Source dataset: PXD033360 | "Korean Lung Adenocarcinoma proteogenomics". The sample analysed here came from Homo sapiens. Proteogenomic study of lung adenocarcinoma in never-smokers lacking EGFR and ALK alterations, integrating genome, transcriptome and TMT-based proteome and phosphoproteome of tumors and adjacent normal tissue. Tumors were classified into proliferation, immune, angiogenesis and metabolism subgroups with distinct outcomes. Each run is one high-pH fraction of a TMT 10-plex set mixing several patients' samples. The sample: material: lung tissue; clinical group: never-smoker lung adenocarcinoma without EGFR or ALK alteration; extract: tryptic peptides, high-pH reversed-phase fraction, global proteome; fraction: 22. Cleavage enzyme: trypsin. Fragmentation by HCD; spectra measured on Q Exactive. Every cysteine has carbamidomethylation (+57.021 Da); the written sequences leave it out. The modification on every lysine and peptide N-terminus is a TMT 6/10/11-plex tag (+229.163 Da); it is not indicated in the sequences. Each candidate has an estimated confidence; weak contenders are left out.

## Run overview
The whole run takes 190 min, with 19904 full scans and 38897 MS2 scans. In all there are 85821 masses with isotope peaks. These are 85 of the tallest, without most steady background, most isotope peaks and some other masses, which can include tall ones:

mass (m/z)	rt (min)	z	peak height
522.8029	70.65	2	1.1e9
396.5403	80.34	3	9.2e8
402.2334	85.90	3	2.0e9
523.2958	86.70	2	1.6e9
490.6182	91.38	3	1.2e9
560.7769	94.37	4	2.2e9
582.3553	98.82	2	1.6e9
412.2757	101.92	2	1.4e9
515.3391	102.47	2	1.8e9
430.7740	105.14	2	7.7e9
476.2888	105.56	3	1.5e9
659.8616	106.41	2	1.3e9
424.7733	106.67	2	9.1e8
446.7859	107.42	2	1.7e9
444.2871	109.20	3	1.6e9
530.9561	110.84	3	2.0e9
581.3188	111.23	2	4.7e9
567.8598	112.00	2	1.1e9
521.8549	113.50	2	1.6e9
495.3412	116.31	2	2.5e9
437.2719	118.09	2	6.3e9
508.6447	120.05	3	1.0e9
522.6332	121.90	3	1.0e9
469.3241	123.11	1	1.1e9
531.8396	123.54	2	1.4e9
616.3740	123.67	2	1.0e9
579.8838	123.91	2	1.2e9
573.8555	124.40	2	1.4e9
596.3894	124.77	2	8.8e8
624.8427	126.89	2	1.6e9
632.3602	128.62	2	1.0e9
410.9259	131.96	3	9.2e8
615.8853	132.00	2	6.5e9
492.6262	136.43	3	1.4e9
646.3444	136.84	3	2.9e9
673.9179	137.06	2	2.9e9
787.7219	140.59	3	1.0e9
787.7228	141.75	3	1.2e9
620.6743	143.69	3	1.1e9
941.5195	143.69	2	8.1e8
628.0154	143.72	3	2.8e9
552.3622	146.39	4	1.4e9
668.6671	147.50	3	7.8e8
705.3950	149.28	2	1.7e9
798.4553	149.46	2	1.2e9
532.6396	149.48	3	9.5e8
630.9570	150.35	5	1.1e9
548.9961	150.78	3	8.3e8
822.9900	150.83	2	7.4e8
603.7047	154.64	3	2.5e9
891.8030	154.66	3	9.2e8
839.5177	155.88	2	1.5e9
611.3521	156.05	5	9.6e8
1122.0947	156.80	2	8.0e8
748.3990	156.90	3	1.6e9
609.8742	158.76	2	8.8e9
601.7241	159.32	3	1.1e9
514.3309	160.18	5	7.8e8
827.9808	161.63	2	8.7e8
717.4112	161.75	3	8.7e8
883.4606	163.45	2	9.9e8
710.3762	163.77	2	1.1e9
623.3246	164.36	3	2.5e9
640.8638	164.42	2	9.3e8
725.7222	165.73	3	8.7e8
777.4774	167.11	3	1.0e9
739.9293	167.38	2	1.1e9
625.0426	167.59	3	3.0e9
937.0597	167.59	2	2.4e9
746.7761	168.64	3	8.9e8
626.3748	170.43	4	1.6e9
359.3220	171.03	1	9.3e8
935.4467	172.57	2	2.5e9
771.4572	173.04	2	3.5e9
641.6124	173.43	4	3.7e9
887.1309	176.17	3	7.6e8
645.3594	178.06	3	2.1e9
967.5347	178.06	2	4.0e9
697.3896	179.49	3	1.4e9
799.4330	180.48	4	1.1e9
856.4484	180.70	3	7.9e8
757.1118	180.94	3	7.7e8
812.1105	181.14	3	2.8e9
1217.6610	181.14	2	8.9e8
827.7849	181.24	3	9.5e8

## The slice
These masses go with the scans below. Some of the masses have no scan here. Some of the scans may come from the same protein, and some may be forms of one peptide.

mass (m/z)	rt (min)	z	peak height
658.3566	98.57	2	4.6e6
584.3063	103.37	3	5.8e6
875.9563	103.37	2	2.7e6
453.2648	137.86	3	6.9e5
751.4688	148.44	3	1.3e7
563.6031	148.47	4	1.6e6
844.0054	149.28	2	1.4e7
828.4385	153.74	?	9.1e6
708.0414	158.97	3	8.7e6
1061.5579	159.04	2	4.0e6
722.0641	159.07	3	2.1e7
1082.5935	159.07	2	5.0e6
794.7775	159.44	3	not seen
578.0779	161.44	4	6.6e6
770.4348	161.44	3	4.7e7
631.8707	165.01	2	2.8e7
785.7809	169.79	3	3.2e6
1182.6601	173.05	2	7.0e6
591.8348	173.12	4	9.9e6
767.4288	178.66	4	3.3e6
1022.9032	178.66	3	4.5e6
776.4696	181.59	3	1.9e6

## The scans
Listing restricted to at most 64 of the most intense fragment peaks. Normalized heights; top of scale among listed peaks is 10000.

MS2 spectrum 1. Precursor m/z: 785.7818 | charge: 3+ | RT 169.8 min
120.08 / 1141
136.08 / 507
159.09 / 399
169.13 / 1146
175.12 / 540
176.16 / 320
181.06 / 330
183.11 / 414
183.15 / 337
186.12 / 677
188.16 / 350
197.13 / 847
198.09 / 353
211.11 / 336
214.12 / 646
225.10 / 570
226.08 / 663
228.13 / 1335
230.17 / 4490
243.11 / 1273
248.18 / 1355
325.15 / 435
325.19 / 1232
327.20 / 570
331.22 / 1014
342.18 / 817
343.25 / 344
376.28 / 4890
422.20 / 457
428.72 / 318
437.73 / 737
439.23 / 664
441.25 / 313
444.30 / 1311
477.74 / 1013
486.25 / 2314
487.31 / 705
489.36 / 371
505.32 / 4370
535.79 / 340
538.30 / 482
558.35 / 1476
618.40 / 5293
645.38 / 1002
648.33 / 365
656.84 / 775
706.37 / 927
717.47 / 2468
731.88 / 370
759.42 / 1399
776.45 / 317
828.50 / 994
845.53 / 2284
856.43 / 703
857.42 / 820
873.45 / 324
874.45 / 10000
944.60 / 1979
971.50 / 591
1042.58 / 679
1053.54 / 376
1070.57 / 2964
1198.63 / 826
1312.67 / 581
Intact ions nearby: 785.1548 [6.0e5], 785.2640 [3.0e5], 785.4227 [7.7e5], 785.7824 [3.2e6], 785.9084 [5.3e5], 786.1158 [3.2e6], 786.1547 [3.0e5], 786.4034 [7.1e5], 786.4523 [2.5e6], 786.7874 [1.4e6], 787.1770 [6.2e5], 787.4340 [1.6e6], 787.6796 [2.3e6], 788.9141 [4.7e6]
What it could be:
1. TLNSNDPVQNVVQVLEK [0.99]
From: Kinesin-like protein KIF13A (KIF13A, Q9H1H9)
Fragment annotation: int PV-CO at 169.13, int NV-CO at 186.12, int PV at 197.13, int NV at 214.12, int LN at 228.13, tag ion at 230.17, int QN at 243.11, int PVQ at 325.19, int VVQ at 327.20, b1 at 331.22, int VQN at 342.18, y1 at 376.28, int PVQN at 439.23, int VQNV at 441.25, b2 at 444.30, y2-H2O at 487.31, y2 at 505.32, int PVQNV at 538.30, b3 at 558.35, y3 at 618.40, b4 at 645.38, y4 at 717.47, b5 at 759.42, y5-NH3 at 828.50, y5 at 845.53, b6-H2O at 856.43, b6-NH3 at 857.42, b6 at 874.45, y6 at 944.60, b7 at 971.50, a8 at 1042.58, b8-NH3 at 1053.54, b8 at 1070.57, b9 at 1198.63, b10 at 1312.67

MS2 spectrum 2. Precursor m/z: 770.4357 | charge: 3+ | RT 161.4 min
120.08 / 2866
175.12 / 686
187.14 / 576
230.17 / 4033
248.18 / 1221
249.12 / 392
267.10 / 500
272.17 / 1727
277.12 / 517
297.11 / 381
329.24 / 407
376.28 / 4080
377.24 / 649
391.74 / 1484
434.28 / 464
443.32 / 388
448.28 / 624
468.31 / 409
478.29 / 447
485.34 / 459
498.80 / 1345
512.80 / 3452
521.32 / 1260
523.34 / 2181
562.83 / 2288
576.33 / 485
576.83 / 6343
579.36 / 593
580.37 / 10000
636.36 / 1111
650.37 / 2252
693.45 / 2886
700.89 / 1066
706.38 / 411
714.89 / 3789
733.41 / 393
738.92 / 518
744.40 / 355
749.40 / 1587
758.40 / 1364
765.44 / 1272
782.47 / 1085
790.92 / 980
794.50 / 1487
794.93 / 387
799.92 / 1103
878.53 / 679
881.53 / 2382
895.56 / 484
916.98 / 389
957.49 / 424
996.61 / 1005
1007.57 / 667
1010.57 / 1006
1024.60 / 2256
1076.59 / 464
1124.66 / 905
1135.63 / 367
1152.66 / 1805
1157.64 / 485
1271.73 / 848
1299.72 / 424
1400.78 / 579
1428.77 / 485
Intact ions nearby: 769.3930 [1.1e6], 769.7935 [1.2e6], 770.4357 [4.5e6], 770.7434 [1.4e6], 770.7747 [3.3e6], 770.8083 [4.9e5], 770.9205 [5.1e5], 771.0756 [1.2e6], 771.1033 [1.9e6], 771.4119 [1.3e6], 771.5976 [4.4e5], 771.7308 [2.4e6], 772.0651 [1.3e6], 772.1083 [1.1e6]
What it could be:
1. VRPAELEQFESTIGFK [0.99]
From: Band 4.1-like protein 2 (EPB41L2, O43491)
Fragment annotation: imm. F at 120.08, tag ion at 230.17, int FE-CO at 249.12, int FE at 277.12, b1 at 329.24, y1 at 376.28, b5^2 at 391.74, b6^2 at 448.28, b2-NH3 at 468.31, b2 at 485.34, b7^2 at 512.80, y2 at 523.34, b8^2 at 576.83, y3 at 580.37, b9^2 at 650.37, y4 at 693.45, b10-NH3^2 at 706.38, b10^2 at 714.89, b11-H2O^2 at 749.40, b11^2 at 758.40, b5-NH3 at 765.44, b5 at 782.47, y5 at 794.50, b12-H2O^2 at 799.92, b6-NH3 at 878.53, y6 at 881.53, b6 at 895.56, a7 at 996.61, b7-NH3 at 1007.57, y7 at 1010.57, b7 at 1024.60, a8 at 1124.66, b8-NH3 at 1135.63, b8 at 1152.66, y8 at 1157.64, a9 at 1271.73, b9 at 1299.72, a10 at 1400.78, b10 at 1428.77

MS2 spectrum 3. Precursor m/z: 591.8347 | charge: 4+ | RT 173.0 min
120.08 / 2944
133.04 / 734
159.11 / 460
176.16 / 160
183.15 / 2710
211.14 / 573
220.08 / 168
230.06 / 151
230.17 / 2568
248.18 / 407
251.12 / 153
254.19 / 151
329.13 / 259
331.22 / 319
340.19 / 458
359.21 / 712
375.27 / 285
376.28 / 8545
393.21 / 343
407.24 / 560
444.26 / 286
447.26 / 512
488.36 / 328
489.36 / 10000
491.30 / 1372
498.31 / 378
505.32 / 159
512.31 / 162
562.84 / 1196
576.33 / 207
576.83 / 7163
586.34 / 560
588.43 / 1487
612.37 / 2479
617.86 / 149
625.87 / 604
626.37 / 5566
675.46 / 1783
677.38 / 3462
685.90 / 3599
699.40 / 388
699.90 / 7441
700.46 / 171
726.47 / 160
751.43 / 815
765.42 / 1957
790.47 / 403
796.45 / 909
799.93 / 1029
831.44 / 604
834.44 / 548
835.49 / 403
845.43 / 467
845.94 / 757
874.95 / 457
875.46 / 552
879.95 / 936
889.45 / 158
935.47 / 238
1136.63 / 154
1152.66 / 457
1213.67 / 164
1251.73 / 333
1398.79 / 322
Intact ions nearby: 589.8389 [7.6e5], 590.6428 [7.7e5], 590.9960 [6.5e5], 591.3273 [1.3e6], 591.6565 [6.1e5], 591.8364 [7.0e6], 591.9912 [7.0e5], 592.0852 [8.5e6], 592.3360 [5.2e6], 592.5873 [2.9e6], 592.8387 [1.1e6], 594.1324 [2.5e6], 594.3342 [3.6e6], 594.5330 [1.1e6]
What it could be:
1. ELNARPLEVFMCSVLK [0.99]
From: Small COPII coat GTPase SAR1B (SAR1B, Q9Y6B6)
Fragment annotation: imm. F at 120.08, imm. C(cam) at 133.04, int PL-CO at 183.15, int PL at 211.14, tag ion at 230.17, a1 at 331.22, int PLE at 340.19, b1 at 359.21, y1 at 376.28, b5^2 at 407.24, b6-NH3^2 at 447.26, y2 at 489.36, b7^2 at 512.31, b8^2 at 576.83, b3 at 586.34, y3 at 588.43, b9-NH3^2 at 617.86, b9^2 at 626.37, y4 at 675.46, b10^2 at 699.90, b11^2 at 765.42, b5-NH3 at 796.45, y5 at 835.49, b12^2 at 845.43, b12^2 13C at 845.94, b13-H2O^2 at 879.95, b8 at 1152.66, b9 at 1251.73, b10 at 1398.79

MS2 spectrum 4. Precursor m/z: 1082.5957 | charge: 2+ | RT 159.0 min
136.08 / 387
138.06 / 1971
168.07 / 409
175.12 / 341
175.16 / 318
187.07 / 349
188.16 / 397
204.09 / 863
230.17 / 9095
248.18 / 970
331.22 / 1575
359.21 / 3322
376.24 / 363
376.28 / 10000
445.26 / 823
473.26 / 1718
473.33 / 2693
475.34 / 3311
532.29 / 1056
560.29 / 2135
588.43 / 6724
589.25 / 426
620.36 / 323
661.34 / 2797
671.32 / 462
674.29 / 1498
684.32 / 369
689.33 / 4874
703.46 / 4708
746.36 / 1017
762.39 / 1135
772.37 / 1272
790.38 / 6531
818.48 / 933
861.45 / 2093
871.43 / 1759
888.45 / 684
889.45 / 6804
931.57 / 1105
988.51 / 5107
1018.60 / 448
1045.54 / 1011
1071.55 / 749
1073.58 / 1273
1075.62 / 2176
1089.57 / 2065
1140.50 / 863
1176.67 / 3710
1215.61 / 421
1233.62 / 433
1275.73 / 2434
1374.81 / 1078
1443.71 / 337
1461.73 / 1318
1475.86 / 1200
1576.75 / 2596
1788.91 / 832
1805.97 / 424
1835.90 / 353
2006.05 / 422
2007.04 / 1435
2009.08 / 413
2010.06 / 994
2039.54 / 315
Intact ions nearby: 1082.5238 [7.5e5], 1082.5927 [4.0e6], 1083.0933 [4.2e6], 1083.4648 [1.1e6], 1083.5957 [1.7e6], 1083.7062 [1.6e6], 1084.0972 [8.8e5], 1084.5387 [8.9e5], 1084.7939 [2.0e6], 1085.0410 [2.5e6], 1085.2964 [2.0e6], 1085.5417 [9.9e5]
What it could be:
1. ENSETVVTGSLDDLVK [0.99]
From: Superkiller complex protein 8 (SKIC8, Q9GZS3)
Fragment annotation: tag ion at 230.17, a1 at 331.22, b1 at 359.21, y1 at 376.28, a2 at 445.26, b2 at 473.26, y2 at 475.34, a3 at 532.29, b3 at 560.29, y3 at 588.43, a4 at 661.34, b4-H2O at 671.32, b4 at 689.33, y4 at 703.46, a5 at 762.39, b5-H2O at 772.37, b5 at 790.38, y5 at 818.48, a6 at 861.45, b6-H2O at 871.43, b6 at 889.45, y6 at 931.57, b7 at 988.51, y7 at 1018.60, b8-H2O at 1071.55, prec-H2O^2 at 1073.58, y8 at 1075.62, b8 at 1089.57, y9 at 1176.67, b10-H2O at 1215.61, b10 at 1233.62, y10 at 1275.73, y11 at 1374.81, b12-H2O at 1443.71, b12 at 1461.73, y12 at 1475.86, b13 at 1576.75, b15 at 1788.91, y15 at 1805.97

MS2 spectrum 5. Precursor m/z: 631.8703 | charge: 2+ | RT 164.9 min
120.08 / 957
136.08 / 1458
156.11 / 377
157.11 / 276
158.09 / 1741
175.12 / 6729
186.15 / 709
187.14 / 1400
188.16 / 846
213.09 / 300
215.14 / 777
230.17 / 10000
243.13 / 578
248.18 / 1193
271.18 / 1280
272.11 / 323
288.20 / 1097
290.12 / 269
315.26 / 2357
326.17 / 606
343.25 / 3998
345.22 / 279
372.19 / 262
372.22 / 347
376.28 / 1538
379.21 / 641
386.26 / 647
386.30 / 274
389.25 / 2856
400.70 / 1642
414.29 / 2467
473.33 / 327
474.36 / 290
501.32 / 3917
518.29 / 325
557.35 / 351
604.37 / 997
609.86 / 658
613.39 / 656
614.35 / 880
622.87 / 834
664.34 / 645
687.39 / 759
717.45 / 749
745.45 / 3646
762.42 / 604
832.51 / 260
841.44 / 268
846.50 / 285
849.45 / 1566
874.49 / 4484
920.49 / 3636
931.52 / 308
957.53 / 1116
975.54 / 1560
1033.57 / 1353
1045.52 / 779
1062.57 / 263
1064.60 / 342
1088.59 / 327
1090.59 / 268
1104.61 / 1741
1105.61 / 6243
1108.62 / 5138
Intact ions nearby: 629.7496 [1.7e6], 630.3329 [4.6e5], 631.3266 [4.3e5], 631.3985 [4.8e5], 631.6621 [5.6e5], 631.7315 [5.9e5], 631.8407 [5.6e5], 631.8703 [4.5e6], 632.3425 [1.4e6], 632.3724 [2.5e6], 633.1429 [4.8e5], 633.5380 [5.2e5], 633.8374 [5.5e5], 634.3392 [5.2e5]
What it could be:
1. LASMLETLR [0.99]
From: Caveolae-associated protein 3 (CAVIN3, Q969G5)
Fragment annotation: y1-H2O at 157.11, y1-NH3 at 158.09, y1 at 175.12, int TL-CO at 187.14, int TL at 215.14, tag ion at 230.17, int LE at 243.13, y2-NH3 at 271.18, int ASM-H2O at 272.11, y2 at 288.20, int ASM at 290.12, a1 at 315.26, b1 at 343.25, y3-NH3 at 372.22, a2 at 386.30, y3 at 389.25, b2 at 414.29, a3 at 473.33, b3 at 501.32, y4 at 518.29, b4-H2O at 614.35, prec-H2O^2 at 622.87, a5 at 717.45, b5 at 745.45, y6 at 762.42, a6 at 846.50, y7 at 849.45, b6 at 874.49, y8 at 920.49, b7-H2O at 957.53, b7 at 975.54

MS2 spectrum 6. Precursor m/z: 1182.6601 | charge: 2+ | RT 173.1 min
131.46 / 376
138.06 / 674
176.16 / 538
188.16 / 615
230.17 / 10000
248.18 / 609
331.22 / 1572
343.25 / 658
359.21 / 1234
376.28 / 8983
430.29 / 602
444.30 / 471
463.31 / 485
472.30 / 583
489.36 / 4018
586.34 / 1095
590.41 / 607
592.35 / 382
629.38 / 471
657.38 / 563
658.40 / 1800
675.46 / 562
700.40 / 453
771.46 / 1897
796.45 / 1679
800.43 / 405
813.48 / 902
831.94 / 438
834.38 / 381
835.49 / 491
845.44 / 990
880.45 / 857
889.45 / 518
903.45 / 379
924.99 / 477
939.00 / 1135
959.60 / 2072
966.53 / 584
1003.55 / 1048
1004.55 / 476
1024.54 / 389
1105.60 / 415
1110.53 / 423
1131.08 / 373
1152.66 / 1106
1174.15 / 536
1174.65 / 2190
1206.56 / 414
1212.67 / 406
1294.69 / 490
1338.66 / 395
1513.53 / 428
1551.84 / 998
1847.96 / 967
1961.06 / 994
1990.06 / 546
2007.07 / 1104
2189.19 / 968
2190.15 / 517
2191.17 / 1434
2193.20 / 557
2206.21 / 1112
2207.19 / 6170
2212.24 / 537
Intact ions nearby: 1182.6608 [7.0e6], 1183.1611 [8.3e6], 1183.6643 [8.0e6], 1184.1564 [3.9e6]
The same neutral mass as scan 3, in a different charge state and at about the same time. Shared peaks include scan 3's b1, b3, b8, b12^2, y1, y2, y4 and y5.
What it could be:
1. ELNARPLEVFMCSVLK [0.99]
From: Small COPII coat GTPase SAR1B (SAR1B, Q9Y6B6)
Fragment annotation: tag ion at 230.17, a1 at 331.22, b1 at 359.21, y1 at 376.28, a2 at 444.30, b2 at 472.30, y2 at 489.36, b3 at 586.34, a4 at 629.38, b4 at 657.38, y4 at 675.46, b5-NH3 at 796.45, b5 at 813.48, y5 at 835.49, b12^2 at 845.44, b13-NH3^2 at 880.45, y6 at 966.53, y15^2 at 1003.55, b8 at 1152.66, prec-NH3^2 at 1174.15, y8 at 1212.67, y11 at 1551.84

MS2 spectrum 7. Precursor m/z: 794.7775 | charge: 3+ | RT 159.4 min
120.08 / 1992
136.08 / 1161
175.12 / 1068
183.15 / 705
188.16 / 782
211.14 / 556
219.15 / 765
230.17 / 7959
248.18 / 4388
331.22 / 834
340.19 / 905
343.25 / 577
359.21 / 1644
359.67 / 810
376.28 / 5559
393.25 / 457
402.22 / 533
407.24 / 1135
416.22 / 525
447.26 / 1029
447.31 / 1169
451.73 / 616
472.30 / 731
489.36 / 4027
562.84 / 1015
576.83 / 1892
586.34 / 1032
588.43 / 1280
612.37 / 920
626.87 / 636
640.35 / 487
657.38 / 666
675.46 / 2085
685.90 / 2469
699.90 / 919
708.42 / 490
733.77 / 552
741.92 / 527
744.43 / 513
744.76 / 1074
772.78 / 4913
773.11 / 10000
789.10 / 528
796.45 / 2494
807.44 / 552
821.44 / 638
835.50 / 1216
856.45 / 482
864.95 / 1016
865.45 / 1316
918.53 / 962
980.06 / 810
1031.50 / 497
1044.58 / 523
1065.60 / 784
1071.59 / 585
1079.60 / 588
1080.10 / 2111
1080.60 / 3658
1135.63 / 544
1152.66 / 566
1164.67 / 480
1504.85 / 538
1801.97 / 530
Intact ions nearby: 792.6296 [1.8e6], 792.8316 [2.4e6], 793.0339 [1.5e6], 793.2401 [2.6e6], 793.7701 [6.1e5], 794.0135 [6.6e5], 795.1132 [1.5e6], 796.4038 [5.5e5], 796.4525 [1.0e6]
What it could be:
1. ELNARPLEVFM(ox)CSVLK selected as M+2 [0.99]
From: Small COPII coat GTPase SAR1B (SAR1B, Q9Y6B6)
Fragment annotation: imm. F at 120.08, tag ion at 230.17, a1 at 331.22, int PLE at 340.19, b1 at 359.21, y1 at 376.28, b5^2 at 407.24, b6-NH3^2 at 447.26, b2 at 472.30, y2 at 489.36, b8^2 at 576.83, b3 at 586.34, y3 at 588.43, b4-NH3 at 640.35, b4 at 657.38, y4 at 675.46, b10^2 at 699.90, prec-CH4SO^3 at 772.78, prec-CH4SO^3 13C at 773.11, b5-NH3 at 796.45, y5 at 835.50, y6-CH4SO at 918.53, y7-CH4SO at 1065.60, b8-NH3 at 1135.63, b8 at 1152.66, y8-CH4SO at 1164.67

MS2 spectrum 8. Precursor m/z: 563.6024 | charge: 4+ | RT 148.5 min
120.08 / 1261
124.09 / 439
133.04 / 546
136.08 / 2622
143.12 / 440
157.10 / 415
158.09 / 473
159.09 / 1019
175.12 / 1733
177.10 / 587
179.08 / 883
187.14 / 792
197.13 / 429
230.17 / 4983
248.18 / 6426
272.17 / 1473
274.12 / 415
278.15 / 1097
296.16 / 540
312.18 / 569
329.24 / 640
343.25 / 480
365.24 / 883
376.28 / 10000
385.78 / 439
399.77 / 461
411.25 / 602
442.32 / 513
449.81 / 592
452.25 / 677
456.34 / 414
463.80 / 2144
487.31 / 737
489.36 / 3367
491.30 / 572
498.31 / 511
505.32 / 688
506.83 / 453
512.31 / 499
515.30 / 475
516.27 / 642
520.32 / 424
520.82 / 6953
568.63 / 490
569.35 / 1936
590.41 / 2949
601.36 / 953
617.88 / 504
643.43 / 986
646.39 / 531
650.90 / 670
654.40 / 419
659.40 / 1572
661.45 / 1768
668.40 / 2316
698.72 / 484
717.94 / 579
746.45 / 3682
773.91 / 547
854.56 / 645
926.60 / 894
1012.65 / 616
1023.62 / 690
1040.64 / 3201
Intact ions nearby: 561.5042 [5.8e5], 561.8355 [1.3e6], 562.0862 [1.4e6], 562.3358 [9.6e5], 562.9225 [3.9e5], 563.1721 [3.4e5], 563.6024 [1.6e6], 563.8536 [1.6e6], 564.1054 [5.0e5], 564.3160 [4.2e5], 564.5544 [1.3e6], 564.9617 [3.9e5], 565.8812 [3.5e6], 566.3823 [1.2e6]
What it could be:
1. RVSLLQNPPTVGVATLK [0.99]
From: V-set and immunoglobulin domain-containing protein 2 (VSIG2, Q96IQ7)
Fragment annotation: int VG at 157.10, tag ion at 230.17, int PPT-H2O at 278.15, int PPT at 296.16, y1 at 376.28, b5^2 at 399.77, int PPTVG at 452.25, b6^2 at 463.80, y2 at 489.36, b7-NH3^2 at 512.31, b7^2 at 520.82, b8^2 at 569.35, y3 at 590.41, b9^2 at 617.88, y4-H2O at 643.43, y11-H2O^2 at 654.40, b10-H2O^2 at 659.40, y4 at 661.45, b10^2 at 668.40, b11^2 at 717.94, b12^2 at 746.45, b6 at 926.60, a7 at 1012.65, b7-NH3 at 1023.62, b7 at 1040.64

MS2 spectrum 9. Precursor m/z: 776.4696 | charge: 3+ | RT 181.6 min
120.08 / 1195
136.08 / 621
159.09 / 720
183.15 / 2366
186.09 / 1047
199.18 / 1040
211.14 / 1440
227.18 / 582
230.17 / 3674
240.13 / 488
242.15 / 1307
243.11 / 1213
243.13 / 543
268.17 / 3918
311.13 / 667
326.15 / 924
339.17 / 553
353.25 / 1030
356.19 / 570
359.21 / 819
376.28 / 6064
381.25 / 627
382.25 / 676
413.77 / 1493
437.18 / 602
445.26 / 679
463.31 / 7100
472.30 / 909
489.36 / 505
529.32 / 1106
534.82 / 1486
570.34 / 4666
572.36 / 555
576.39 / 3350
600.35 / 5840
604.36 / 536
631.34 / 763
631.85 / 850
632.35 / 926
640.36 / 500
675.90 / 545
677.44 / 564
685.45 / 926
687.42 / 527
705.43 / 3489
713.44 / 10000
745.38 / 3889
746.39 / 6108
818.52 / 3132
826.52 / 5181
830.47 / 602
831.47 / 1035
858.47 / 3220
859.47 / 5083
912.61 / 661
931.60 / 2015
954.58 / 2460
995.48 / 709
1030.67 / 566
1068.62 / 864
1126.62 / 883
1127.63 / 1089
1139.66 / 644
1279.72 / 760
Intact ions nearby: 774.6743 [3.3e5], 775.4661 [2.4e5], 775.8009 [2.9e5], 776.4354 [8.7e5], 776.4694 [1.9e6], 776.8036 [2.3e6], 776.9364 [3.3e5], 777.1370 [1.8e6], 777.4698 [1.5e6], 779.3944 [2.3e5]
What it could be:
1. EIGAILQNAGTVILELSK [0.99]
From: Mediator of RNA polymerase II transcription subunit 11 (MED11, Q9P086)
Fragment annotation: int NA at 186.09, int IL-CO at 199.18, int IL at 227.18, tag ion at 230.17, int LQ at 242.15, int QN at 243.11, int LE at 243.13, int LQN at 356.19, b1 at 359.21, y1 at 376.28, y2 at 463.31, b2 at 472.30, b3 at 529.32, a4 at 572.36, y3 at 576.39, b4 at 600.35, a5 at 685.45, y4-H2O at 687.42, y4 at 705.43, b5 at 713.44, y5 at 818.52, b6 at 826.52, y6 at 931.60, b7 at 954.58, y7 at 1030.67, b8 at 1068.62, b9 at 1139.66, b11-H2O at 1279.72

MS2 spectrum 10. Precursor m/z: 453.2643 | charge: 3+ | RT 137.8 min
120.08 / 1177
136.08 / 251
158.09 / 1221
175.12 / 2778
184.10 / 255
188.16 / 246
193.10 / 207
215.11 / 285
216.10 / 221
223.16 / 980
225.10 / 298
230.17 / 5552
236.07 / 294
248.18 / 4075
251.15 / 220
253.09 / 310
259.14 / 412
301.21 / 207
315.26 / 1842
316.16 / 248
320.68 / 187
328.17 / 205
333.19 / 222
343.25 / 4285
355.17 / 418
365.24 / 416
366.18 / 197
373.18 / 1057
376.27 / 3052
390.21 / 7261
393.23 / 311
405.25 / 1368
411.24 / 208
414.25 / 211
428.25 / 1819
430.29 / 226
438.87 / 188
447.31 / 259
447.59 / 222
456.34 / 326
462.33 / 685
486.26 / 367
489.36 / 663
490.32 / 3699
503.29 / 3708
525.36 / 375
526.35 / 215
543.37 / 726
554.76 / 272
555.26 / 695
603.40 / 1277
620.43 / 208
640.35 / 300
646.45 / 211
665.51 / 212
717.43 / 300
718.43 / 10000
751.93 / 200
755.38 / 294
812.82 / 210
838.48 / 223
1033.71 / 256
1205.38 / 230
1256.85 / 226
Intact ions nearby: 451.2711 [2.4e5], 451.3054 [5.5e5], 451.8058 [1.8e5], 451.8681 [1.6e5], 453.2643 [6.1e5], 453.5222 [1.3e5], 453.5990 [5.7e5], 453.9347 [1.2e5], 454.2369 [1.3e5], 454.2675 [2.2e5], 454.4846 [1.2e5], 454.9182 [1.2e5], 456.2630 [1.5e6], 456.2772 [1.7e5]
What it could be:
1. IFLDHIGGTR [0.99]
From: Protein yippee-like 5 (YPEL5, P62699)
Fragment annotation: imm. F at 120.08, y1-NH3 at 158.09, y1 at 175.12, int GGT at 216.10, int HI-CO at 223.16, int DH-CO at 225.10, tag ion at 230.17, int HI at 251.15, int DH at 253.09, y2-NH3 at 259.14, a1 at 315.26, y3-NH3 at 316.16, y6^2 at 320.68, y3 at 333.19, b1 at 343.25, int LDH at 366.18, y4-NH3 at 373.18, y4 at 390.21, b5^2 at 428.25, a2 at 462.33, y5-NH3 at 486.26, b2 at 490.32, y5 at 503.29, b3 at 603.40, y6 at 640.35, b4 at 718.43, y7 at 755.38

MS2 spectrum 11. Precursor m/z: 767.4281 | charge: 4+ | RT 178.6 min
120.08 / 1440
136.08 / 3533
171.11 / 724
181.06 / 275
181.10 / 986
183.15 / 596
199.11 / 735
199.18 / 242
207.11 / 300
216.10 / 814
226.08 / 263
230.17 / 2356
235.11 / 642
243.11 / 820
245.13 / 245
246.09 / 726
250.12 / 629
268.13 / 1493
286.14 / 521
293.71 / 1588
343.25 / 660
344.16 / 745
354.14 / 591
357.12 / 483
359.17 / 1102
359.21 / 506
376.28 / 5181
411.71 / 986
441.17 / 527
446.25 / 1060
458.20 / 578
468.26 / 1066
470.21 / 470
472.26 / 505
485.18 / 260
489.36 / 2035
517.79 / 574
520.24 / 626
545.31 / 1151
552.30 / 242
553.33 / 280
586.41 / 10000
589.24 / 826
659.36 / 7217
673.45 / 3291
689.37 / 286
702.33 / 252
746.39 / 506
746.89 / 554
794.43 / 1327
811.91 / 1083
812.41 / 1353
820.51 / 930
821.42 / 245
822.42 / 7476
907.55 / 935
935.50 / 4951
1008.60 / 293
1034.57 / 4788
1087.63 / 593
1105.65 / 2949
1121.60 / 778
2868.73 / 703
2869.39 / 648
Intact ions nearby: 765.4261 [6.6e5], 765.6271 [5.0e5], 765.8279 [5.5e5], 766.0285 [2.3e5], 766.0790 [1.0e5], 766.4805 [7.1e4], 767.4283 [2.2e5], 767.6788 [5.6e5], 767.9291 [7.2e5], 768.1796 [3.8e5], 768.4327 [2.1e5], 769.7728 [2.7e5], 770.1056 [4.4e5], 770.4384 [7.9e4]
What it could be:
1. ESVNYLVSQQNMLLIPTSFSPLK [0.99]
From: Protein NipSnap homolog 3A (NIPSNAP3A, Q9UFN0)
Fragment annotation: imm. F at 120.08, imm. Y at 136.08, int PT-CO at 171.11, int PT-H2O at 181.10, int PT at 199.11, int SF-CO at 207.11, int SQ at 216.10, tag ion at 230.17, int SF at 235.11, int QN at 243.11, int ML at 245.13, int NM at 246.09, int PTS-H2O at 268.13, int PTS at 286.14, y3^2 at 293.71, int SQQ at 344.16, int NML at 359.17, b1 at 359.21, y1 at 376.28, b2 at 446.25, int SQQN at 458.20, int NMLL at 472.26, y2 at 489.36, int PTSFS at 520.24, b3 at 545.31, y8^2 at 553.33, y3 at 586.41, b4 at 659.36, y4 at 673.45, a5 at 794.43, y5 at 820.51, b5 at 822.42, y6 at 907.55, b6 at 935.50, y7 at 1008.60, b7 at 1034.57, y8-H2O at 1087.63, y8 at 1105.65, b8 at 1121.60

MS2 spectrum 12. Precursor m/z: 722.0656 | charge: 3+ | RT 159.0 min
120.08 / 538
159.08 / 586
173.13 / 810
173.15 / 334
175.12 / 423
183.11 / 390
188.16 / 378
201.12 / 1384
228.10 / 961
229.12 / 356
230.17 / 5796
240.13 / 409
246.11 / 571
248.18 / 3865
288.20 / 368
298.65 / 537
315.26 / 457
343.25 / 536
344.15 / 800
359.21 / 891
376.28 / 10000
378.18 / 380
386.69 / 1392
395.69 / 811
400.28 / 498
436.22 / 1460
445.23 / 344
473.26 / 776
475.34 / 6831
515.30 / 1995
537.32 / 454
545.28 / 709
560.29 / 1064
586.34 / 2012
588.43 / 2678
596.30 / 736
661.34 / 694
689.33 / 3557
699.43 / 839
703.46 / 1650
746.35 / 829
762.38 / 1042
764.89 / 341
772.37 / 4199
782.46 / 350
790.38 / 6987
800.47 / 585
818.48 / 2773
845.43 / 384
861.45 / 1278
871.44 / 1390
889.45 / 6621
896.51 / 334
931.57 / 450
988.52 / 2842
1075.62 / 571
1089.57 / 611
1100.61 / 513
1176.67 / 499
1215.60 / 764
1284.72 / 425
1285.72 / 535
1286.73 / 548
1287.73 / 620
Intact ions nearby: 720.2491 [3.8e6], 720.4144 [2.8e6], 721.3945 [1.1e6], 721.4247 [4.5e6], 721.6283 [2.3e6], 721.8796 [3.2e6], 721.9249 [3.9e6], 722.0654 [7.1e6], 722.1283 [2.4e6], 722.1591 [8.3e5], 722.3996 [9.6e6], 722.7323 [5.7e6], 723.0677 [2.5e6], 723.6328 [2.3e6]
Same neutral mass as scan 4, at another charge and at about the same time. Shared peaks include that scan's y1, y2, y3, y4, y5, y6, y8 and y9.
What it could be:
1. ENSETVVTGSLDDLVK [0.99]
From: Superkiller complex protein 8 (SKIC8, Q9GZS3)
Fragment annotation: int TG at 159.08, int TV-CO at 173.13, int TV-H2O at 183.11, int TV at 201.12, int TGS-H2O at 228.10, int LD at 229.12, tag ion at 230.17, int TGS at 246.11, int LDD at 344.15, b1 at 359.21, y1 at 376.28, b2 at 473.26, y2 at 475.34, b3 at 560.29, y3 at 588.43, a4 at 661.34, b4 at 689.33, y4 at 703.46, a5 at 762.38, b5-H2O at 772.37, b5 at 790.38, y5-H2O at 800.47, y5 at 818.48, a6 at 861.45, b6-H2O at 871.44, b6 at 889.45, y6 at 931.57, b7 at 988.52, y8 at 1075.62, b8 at 1089.57, y9 at 1176.67, b10-H2O at 1215.60

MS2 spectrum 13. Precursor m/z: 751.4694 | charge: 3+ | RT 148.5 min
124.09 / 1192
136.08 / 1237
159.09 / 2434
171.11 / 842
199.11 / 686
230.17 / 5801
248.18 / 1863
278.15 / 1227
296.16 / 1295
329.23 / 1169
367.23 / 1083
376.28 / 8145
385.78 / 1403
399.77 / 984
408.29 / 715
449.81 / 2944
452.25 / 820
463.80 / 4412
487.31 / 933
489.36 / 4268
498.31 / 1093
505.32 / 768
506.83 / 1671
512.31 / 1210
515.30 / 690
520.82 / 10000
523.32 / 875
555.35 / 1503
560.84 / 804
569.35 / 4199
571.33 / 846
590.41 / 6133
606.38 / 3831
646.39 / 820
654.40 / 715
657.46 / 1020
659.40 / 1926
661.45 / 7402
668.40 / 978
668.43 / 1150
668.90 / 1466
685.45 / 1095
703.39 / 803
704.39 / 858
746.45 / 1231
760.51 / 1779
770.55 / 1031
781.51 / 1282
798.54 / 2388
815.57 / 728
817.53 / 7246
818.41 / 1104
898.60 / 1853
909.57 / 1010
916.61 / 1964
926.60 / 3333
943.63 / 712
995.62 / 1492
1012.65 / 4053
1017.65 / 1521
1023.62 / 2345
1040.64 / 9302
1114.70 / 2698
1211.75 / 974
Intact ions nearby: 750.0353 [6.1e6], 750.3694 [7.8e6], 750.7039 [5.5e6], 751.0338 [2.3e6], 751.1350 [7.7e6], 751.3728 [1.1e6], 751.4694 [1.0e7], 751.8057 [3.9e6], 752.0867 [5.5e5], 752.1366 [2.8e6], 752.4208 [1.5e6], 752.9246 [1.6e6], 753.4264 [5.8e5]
What it could be:
1. RVSLLQNPPTVGVATLK selected as M+1 [0.99]
From: V-set and immunoglobulin domain-containing protein 2 (VSIG2, Q96IQ7)
Fragment annotation: int VA at 171.11, int PT at 199.11, tag ion at 230.17, int PPT-H2O at 278.15, int PPT at 296.16, y1 at 376.28, b5^2 at 399.77, int PPTVG at 452.25, b6^2 at 463.80, y2 at 489.36, b7-NH3^2 at 512.31, b7^2 at 520.82, b3-NH3 at 555.35, b8-NH3^2 at 560.84, b8^2 at 569.35, y3 at 590.41, y10^2 at 606.38, y11-H2O^2 at 654.40, a4 at 657.46, b10-H2O^2 at 659.40, y4 at 661.45, b10^2 at 668.40, b4-NH3 at 668.43, b10^2 13C at 668.90, b4 at 685.45, b12^2 at 746.45, y5 at 760.51, a5 at 770.55, b5-NH3 at 781.51, b5 at 798.54, y6 at 817.53, a6 at 898.60, b6-NH3 at 909.57, y7 at 916.61, b6 at 926.60, a7 at 1012.65, y8 at 1017.65, b7-NH3 at 1023.62, b7 at 1040.64, y9 at 1114.70, y10 at 1211.75

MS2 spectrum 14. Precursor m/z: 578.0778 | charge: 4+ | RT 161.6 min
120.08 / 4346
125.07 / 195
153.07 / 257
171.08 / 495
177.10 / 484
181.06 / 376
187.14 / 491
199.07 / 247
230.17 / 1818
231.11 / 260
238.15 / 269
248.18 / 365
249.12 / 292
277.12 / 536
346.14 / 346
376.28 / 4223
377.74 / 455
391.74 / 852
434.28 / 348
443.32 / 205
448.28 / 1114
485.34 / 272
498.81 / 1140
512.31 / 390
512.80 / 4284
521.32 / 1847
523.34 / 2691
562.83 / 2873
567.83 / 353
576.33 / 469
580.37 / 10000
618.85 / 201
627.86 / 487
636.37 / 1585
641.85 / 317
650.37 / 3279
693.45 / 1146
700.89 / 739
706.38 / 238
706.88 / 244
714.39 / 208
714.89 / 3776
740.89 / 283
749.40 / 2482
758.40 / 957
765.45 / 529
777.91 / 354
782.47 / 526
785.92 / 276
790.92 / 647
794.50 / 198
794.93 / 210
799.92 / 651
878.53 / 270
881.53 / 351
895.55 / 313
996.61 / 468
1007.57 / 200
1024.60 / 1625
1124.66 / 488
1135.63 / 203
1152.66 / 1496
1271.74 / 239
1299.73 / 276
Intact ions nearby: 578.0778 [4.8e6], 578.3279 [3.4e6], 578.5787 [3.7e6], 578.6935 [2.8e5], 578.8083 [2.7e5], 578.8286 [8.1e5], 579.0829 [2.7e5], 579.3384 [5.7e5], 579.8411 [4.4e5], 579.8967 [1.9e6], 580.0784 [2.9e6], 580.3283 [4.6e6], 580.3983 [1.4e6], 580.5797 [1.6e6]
The same neutral mass as scan 2, at another charge and at about the same time. Recurring here: scan 2's b10^2, b11^2, y1, y2, y3, y4, y5 and y6.
What it could be:
1. VRPAELEQFESTIGFK [0.99]
From: Band 4.1-like protein 2 (EPB41L2, O43491)
Fragment annotation: imm. F at 120.08, tag ion at 230.17, int FE-CO at 249.12, int FE at 277.12, y1 at 376.28, b5^2 at 391.74, b6^2 at 448.28, b2 at 485.34, b7^2 at 512.80, y2 at 523.34, b8-H2O^2 at 567.83, y3 at 580.37, b9-NH3^2 at 641.85, b9^2 at 650.37, y4 at 693.45, b10-NH3^2 at 706.38, b10-NH3^2 13C at 706.88, b10^2 at 714.89, b11-H2O^2 at 749.40, b11^2 at 758.40, b5-NH3 at 765.45, b5 at 782.47, y5 at 794.50, b12-H2O^2 at 799.92, b6-NH3 at 878.53, y6 at 881.53, b6 at 895.55, a7 at 996.61, b7-NH3 at 1007.57, b7 at 1024.60, a8 at 1124.66, b8-NH3 at 1135.63, b8 at 1152.66, b9 at 1299.73

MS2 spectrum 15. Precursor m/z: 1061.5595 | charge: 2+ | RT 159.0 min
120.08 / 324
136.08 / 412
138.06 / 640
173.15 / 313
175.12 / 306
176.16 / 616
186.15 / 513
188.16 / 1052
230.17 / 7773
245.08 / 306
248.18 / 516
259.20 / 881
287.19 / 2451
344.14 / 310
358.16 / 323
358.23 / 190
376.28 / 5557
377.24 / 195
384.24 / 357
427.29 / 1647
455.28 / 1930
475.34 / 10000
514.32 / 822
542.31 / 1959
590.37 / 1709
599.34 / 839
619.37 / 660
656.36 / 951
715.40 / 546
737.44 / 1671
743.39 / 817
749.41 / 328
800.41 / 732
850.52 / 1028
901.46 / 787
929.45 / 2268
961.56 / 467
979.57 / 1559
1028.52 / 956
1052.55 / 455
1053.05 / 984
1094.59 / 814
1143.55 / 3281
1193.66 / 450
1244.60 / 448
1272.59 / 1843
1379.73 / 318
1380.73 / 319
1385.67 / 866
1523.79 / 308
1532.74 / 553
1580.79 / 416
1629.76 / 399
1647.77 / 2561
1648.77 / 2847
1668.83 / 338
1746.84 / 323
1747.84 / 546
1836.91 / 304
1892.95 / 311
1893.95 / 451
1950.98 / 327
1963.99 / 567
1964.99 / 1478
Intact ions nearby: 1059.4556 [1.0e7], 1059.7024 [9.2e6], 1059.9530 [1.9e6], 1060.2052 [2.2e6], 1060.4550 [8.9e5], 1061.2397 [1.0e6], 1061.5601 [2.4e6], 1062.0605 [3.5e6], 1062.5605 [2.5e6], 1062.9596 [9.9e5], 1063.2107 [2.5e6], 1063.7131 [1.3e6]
What it could be:
1. GPASGGSGEVDELFDVK [0.99]
From: Coatomer subunit epsilon (COPE, O14579)
Fragment annotation: imm. F at 120.08, tag ion at 230.17, int DE at 245.08, a1 at 259.20, b1 at 287.19, int EVD at 344.14, int DEL at 358.16, y1 at 376.28, b2 at 384.24, a3 at 427.29, b3 at 455.28, y2 at 475.34, a4 at 514.32, b4 at 542.31, y3 at 590.37, b5 at 599.34, b6 at 656.36, a7 at 715.40, y4 at 737.44, b7 at 743.39, b8 at 800.41, y5 at 850.52, a9 at 901.46, b9 at 929.45, y6-H2O at 961.56, y6 at 979.57, b10 at 1028.52, prec-H2O^2 at 1052.55, prec-NH3^2 at 1053.05, y7 at 1094.59, b11 at 1143.55, y8 at 1193.66, a12 at 1244.60, b12 at 1272.59, y10 at 1379.73, y10 13C at 1380.73, b13 at 1385.67, y12 at 1523.79, b14 at 1532.74, y13 at 1580.79, b15-H2O at 1629.76, b15 at 1647.77, b15 13C at 1648.77, b16 at 1746.84, b16 13C at 1747.84

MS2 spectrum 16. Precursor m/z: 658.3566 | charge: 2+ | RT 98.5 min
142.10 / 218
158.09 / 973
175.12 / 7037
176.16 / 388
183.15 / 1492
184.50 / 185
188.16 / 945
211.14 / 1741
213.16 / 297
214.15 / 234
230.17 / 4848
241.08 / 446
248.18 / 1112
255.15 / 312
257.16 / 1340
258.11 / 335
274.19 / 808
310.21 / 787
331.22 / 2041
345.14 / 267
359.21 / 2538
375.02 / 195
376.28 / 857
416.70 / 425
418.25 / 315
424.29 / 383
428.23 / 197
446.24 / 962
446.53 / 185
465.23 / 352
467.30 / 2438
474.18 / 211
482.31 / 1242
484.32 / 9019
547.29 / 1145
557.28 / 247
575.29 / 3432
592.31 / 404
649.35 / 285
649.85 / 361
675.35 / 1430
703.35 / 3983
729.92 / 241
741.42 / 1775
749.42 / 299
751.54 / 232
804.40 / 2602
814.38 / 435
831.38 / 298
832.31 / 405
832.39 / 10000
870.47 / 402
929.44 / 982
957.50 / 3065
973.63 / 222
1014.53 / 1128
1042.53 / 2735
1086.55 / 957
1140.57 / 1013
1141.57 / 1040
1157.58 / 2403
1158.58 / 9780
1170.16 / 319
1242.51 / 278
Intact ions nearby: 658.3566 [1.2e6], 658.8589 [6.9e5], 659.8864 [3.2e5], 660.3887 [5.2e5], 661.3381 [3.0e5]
What it could be:
1. ESEQEPLVR [0.99]
From: Serine/threonine-protein kinase/endoribonuclease IRE2 (ERN2, Q76MJ5)
Fragment annotation: y1-NH3 at 158.09, y1 at 175.12, int PL-CO at 183.15, int PL at 211.14, int LV at 213.16, tag ion at 230.17, y2-NH3 at 257.16, int EQ at 258.11, y2 at 274.19, int PLV at 310.21, a1 at 331.22, int SEQ at 345.14, b1 at 359.21, a2 at 418.25, b2-H2O at 428.23, b2 at 446.24, y4-NH3 at 467.30, int SEQE at 474.18, y4 at 484.32, a3 at 547.29, b3-H2O at 557.28, b3 at 575.29, prec-H2O^2 at 649.35, prec-NH3^2 at 649.85, a4 at 675.35, b4 at 703.35, y6 at 741.42, a5 at 804.40, b5-H2O at 814.38, b5 at 832.39, y7 at 870.47, b6 at 929.44, y8 at 957.50, a7 at 1014.53, b7 at 1042.53

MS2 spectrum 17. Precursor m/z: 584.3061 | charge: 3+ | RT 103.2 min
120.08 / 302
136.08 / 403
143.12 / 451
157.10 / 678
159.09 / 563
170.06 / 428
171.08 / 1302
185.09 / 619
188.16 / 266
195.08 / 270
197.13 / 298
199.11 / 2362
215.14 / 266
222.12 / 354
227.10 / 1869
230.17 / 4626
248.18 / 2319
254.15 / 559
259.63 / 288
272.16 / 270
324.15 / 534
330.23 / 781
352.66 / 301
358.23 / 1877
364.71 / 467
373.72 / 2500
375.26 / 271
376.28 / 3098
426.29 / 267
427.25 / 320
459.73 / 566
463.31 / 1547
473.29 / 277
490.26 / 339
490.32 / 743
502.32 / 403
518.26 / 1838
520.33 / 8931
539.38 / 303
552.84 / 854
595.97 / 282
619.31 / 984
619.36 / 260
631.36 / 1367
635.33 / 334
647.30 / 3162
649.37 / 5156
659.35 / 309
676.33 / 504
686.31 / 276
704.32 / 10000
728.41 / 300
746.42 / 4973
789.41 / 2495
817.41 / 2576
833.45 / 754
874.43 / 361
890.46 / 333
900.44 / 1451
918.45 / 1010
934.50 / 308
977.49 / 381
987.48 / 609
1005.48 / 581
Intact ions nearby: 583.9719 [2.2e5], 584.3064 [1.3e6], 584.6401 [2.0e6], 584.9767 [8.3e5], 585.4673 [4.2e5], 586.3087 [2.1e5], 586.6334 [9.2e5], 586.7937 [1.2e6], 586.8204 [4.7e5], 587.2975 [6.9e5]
What it could be:
1. QCEGITSPEGSK [0.99]
From: Protein phosphatase methylesterase 1 (PPME1, Q9Y570)
Fragment annotation: int SP-CO at 157.10, int SP at 185.09, int IT-H2O at 197.13, int PE-CO at 199.11, int IT at 215.14, int PE at 227.10, tag ion at 230.17, int GIT-H2O at 254.15, int GIT at 272.16, a1 at 330.23, b1 at 358.23, y5-H2O^2 at 364.71, y5^2 at 373.72, y1 at 376.28, y2 at 463.31, a2 at 490.26, y3-H2O at 502.32, b2 at 518.26, y3 at 520.33, a3 at 619.31, y4-H2O at 631.36, b3 at 647.30, y4 at 649.37, a4 at 676.33, b4-H2O at 686.31, b4 at 704.32, y5-H2O at 728.41, y5 at 746.42, a5 at 789.41, b5 at 817.41, y6 at 833.45, a6 at 890.46, b6-H2O at 900.44, b6 at 918.45, y7 at 934.50, a7 at 977.49, b7-H2O at 987.48, b7 at 1005.48

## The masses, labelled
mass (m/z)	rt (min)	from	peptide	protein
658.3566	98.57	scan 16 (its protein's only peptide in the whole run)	ESEQEPLVR	ERN2 (rests on one peptide)
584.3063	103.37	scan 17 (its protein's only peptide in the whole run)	QCEGITSPEGSK	PPME1 (rests on one peptide)
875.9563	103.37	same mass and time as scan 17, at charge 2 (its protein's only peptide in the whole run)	QCEGITSPEGSK	PPME1 (rests on one peptide)
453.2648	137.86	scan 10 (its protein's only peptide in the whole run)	IFLDHIGGTR	YPEL5 (rests on one peptide)
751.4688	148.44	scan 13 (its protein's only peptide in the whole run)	RVSLLQNPPTVGVATLK selected as M+1	VSIG2 (rests on one peptide)
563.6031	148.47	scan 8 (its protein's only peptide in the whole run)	RVSLLQNPPTVGVATLK	VSIG2 (rests on one peptide)
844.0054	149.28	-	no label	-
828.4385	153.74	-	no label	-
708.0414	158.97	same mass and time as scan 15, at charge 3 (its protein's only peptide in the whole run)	GPASGGSGEVDELFDVK	COPE (rests on one peptide)
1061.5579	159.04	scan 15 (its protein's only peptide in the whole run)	GPASGGSGEVDELFDVK	COPE (rests on one peptide)
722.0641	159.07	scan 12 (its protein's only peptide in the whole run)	ENSETVVTGSLDDLVK	SKIC8 (rests on one peptide)
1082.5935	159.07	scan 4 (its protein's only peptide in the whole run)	ENSETVVTGSLDDLVK	SKIC8 (rests on one peptide)
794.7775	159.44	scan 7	ELNARPLEVFM(ox)CSVLK selected as M+2	SAR1B
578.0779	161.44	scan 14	VRPAELEQFESTIGFK	EPB41L2
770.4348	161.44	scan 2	VRPAELEQFESTIGFK	EPB41L2
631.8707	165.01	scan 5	LASMLETLR	CAVIN3
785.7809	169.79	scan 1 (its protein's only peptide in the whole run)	TLNSNDPVQNVVQVLEK	KIF13A (rests on one peptide)
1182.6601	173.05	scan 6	ELNARPLEVFMCSVLK	SAR1B
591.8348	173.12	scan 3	ELNARPLEVFMCSVLK	SAR1B
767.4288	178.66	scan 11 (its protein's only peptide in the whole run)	ESVNYLVSQQNMLLIPTSFSPLK	NIPSNAP3A (rests on one peptide)
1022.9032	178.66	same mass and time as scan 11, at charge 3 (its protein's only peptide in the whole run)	ESVNYLVSQQNMLLIPTSFSPLK	NIPSNAP3A (rests on one peptide)
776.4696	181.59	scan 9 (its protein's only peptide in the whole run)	EIGAILQNAGTVILELSK	MED11 (rests on one peptide)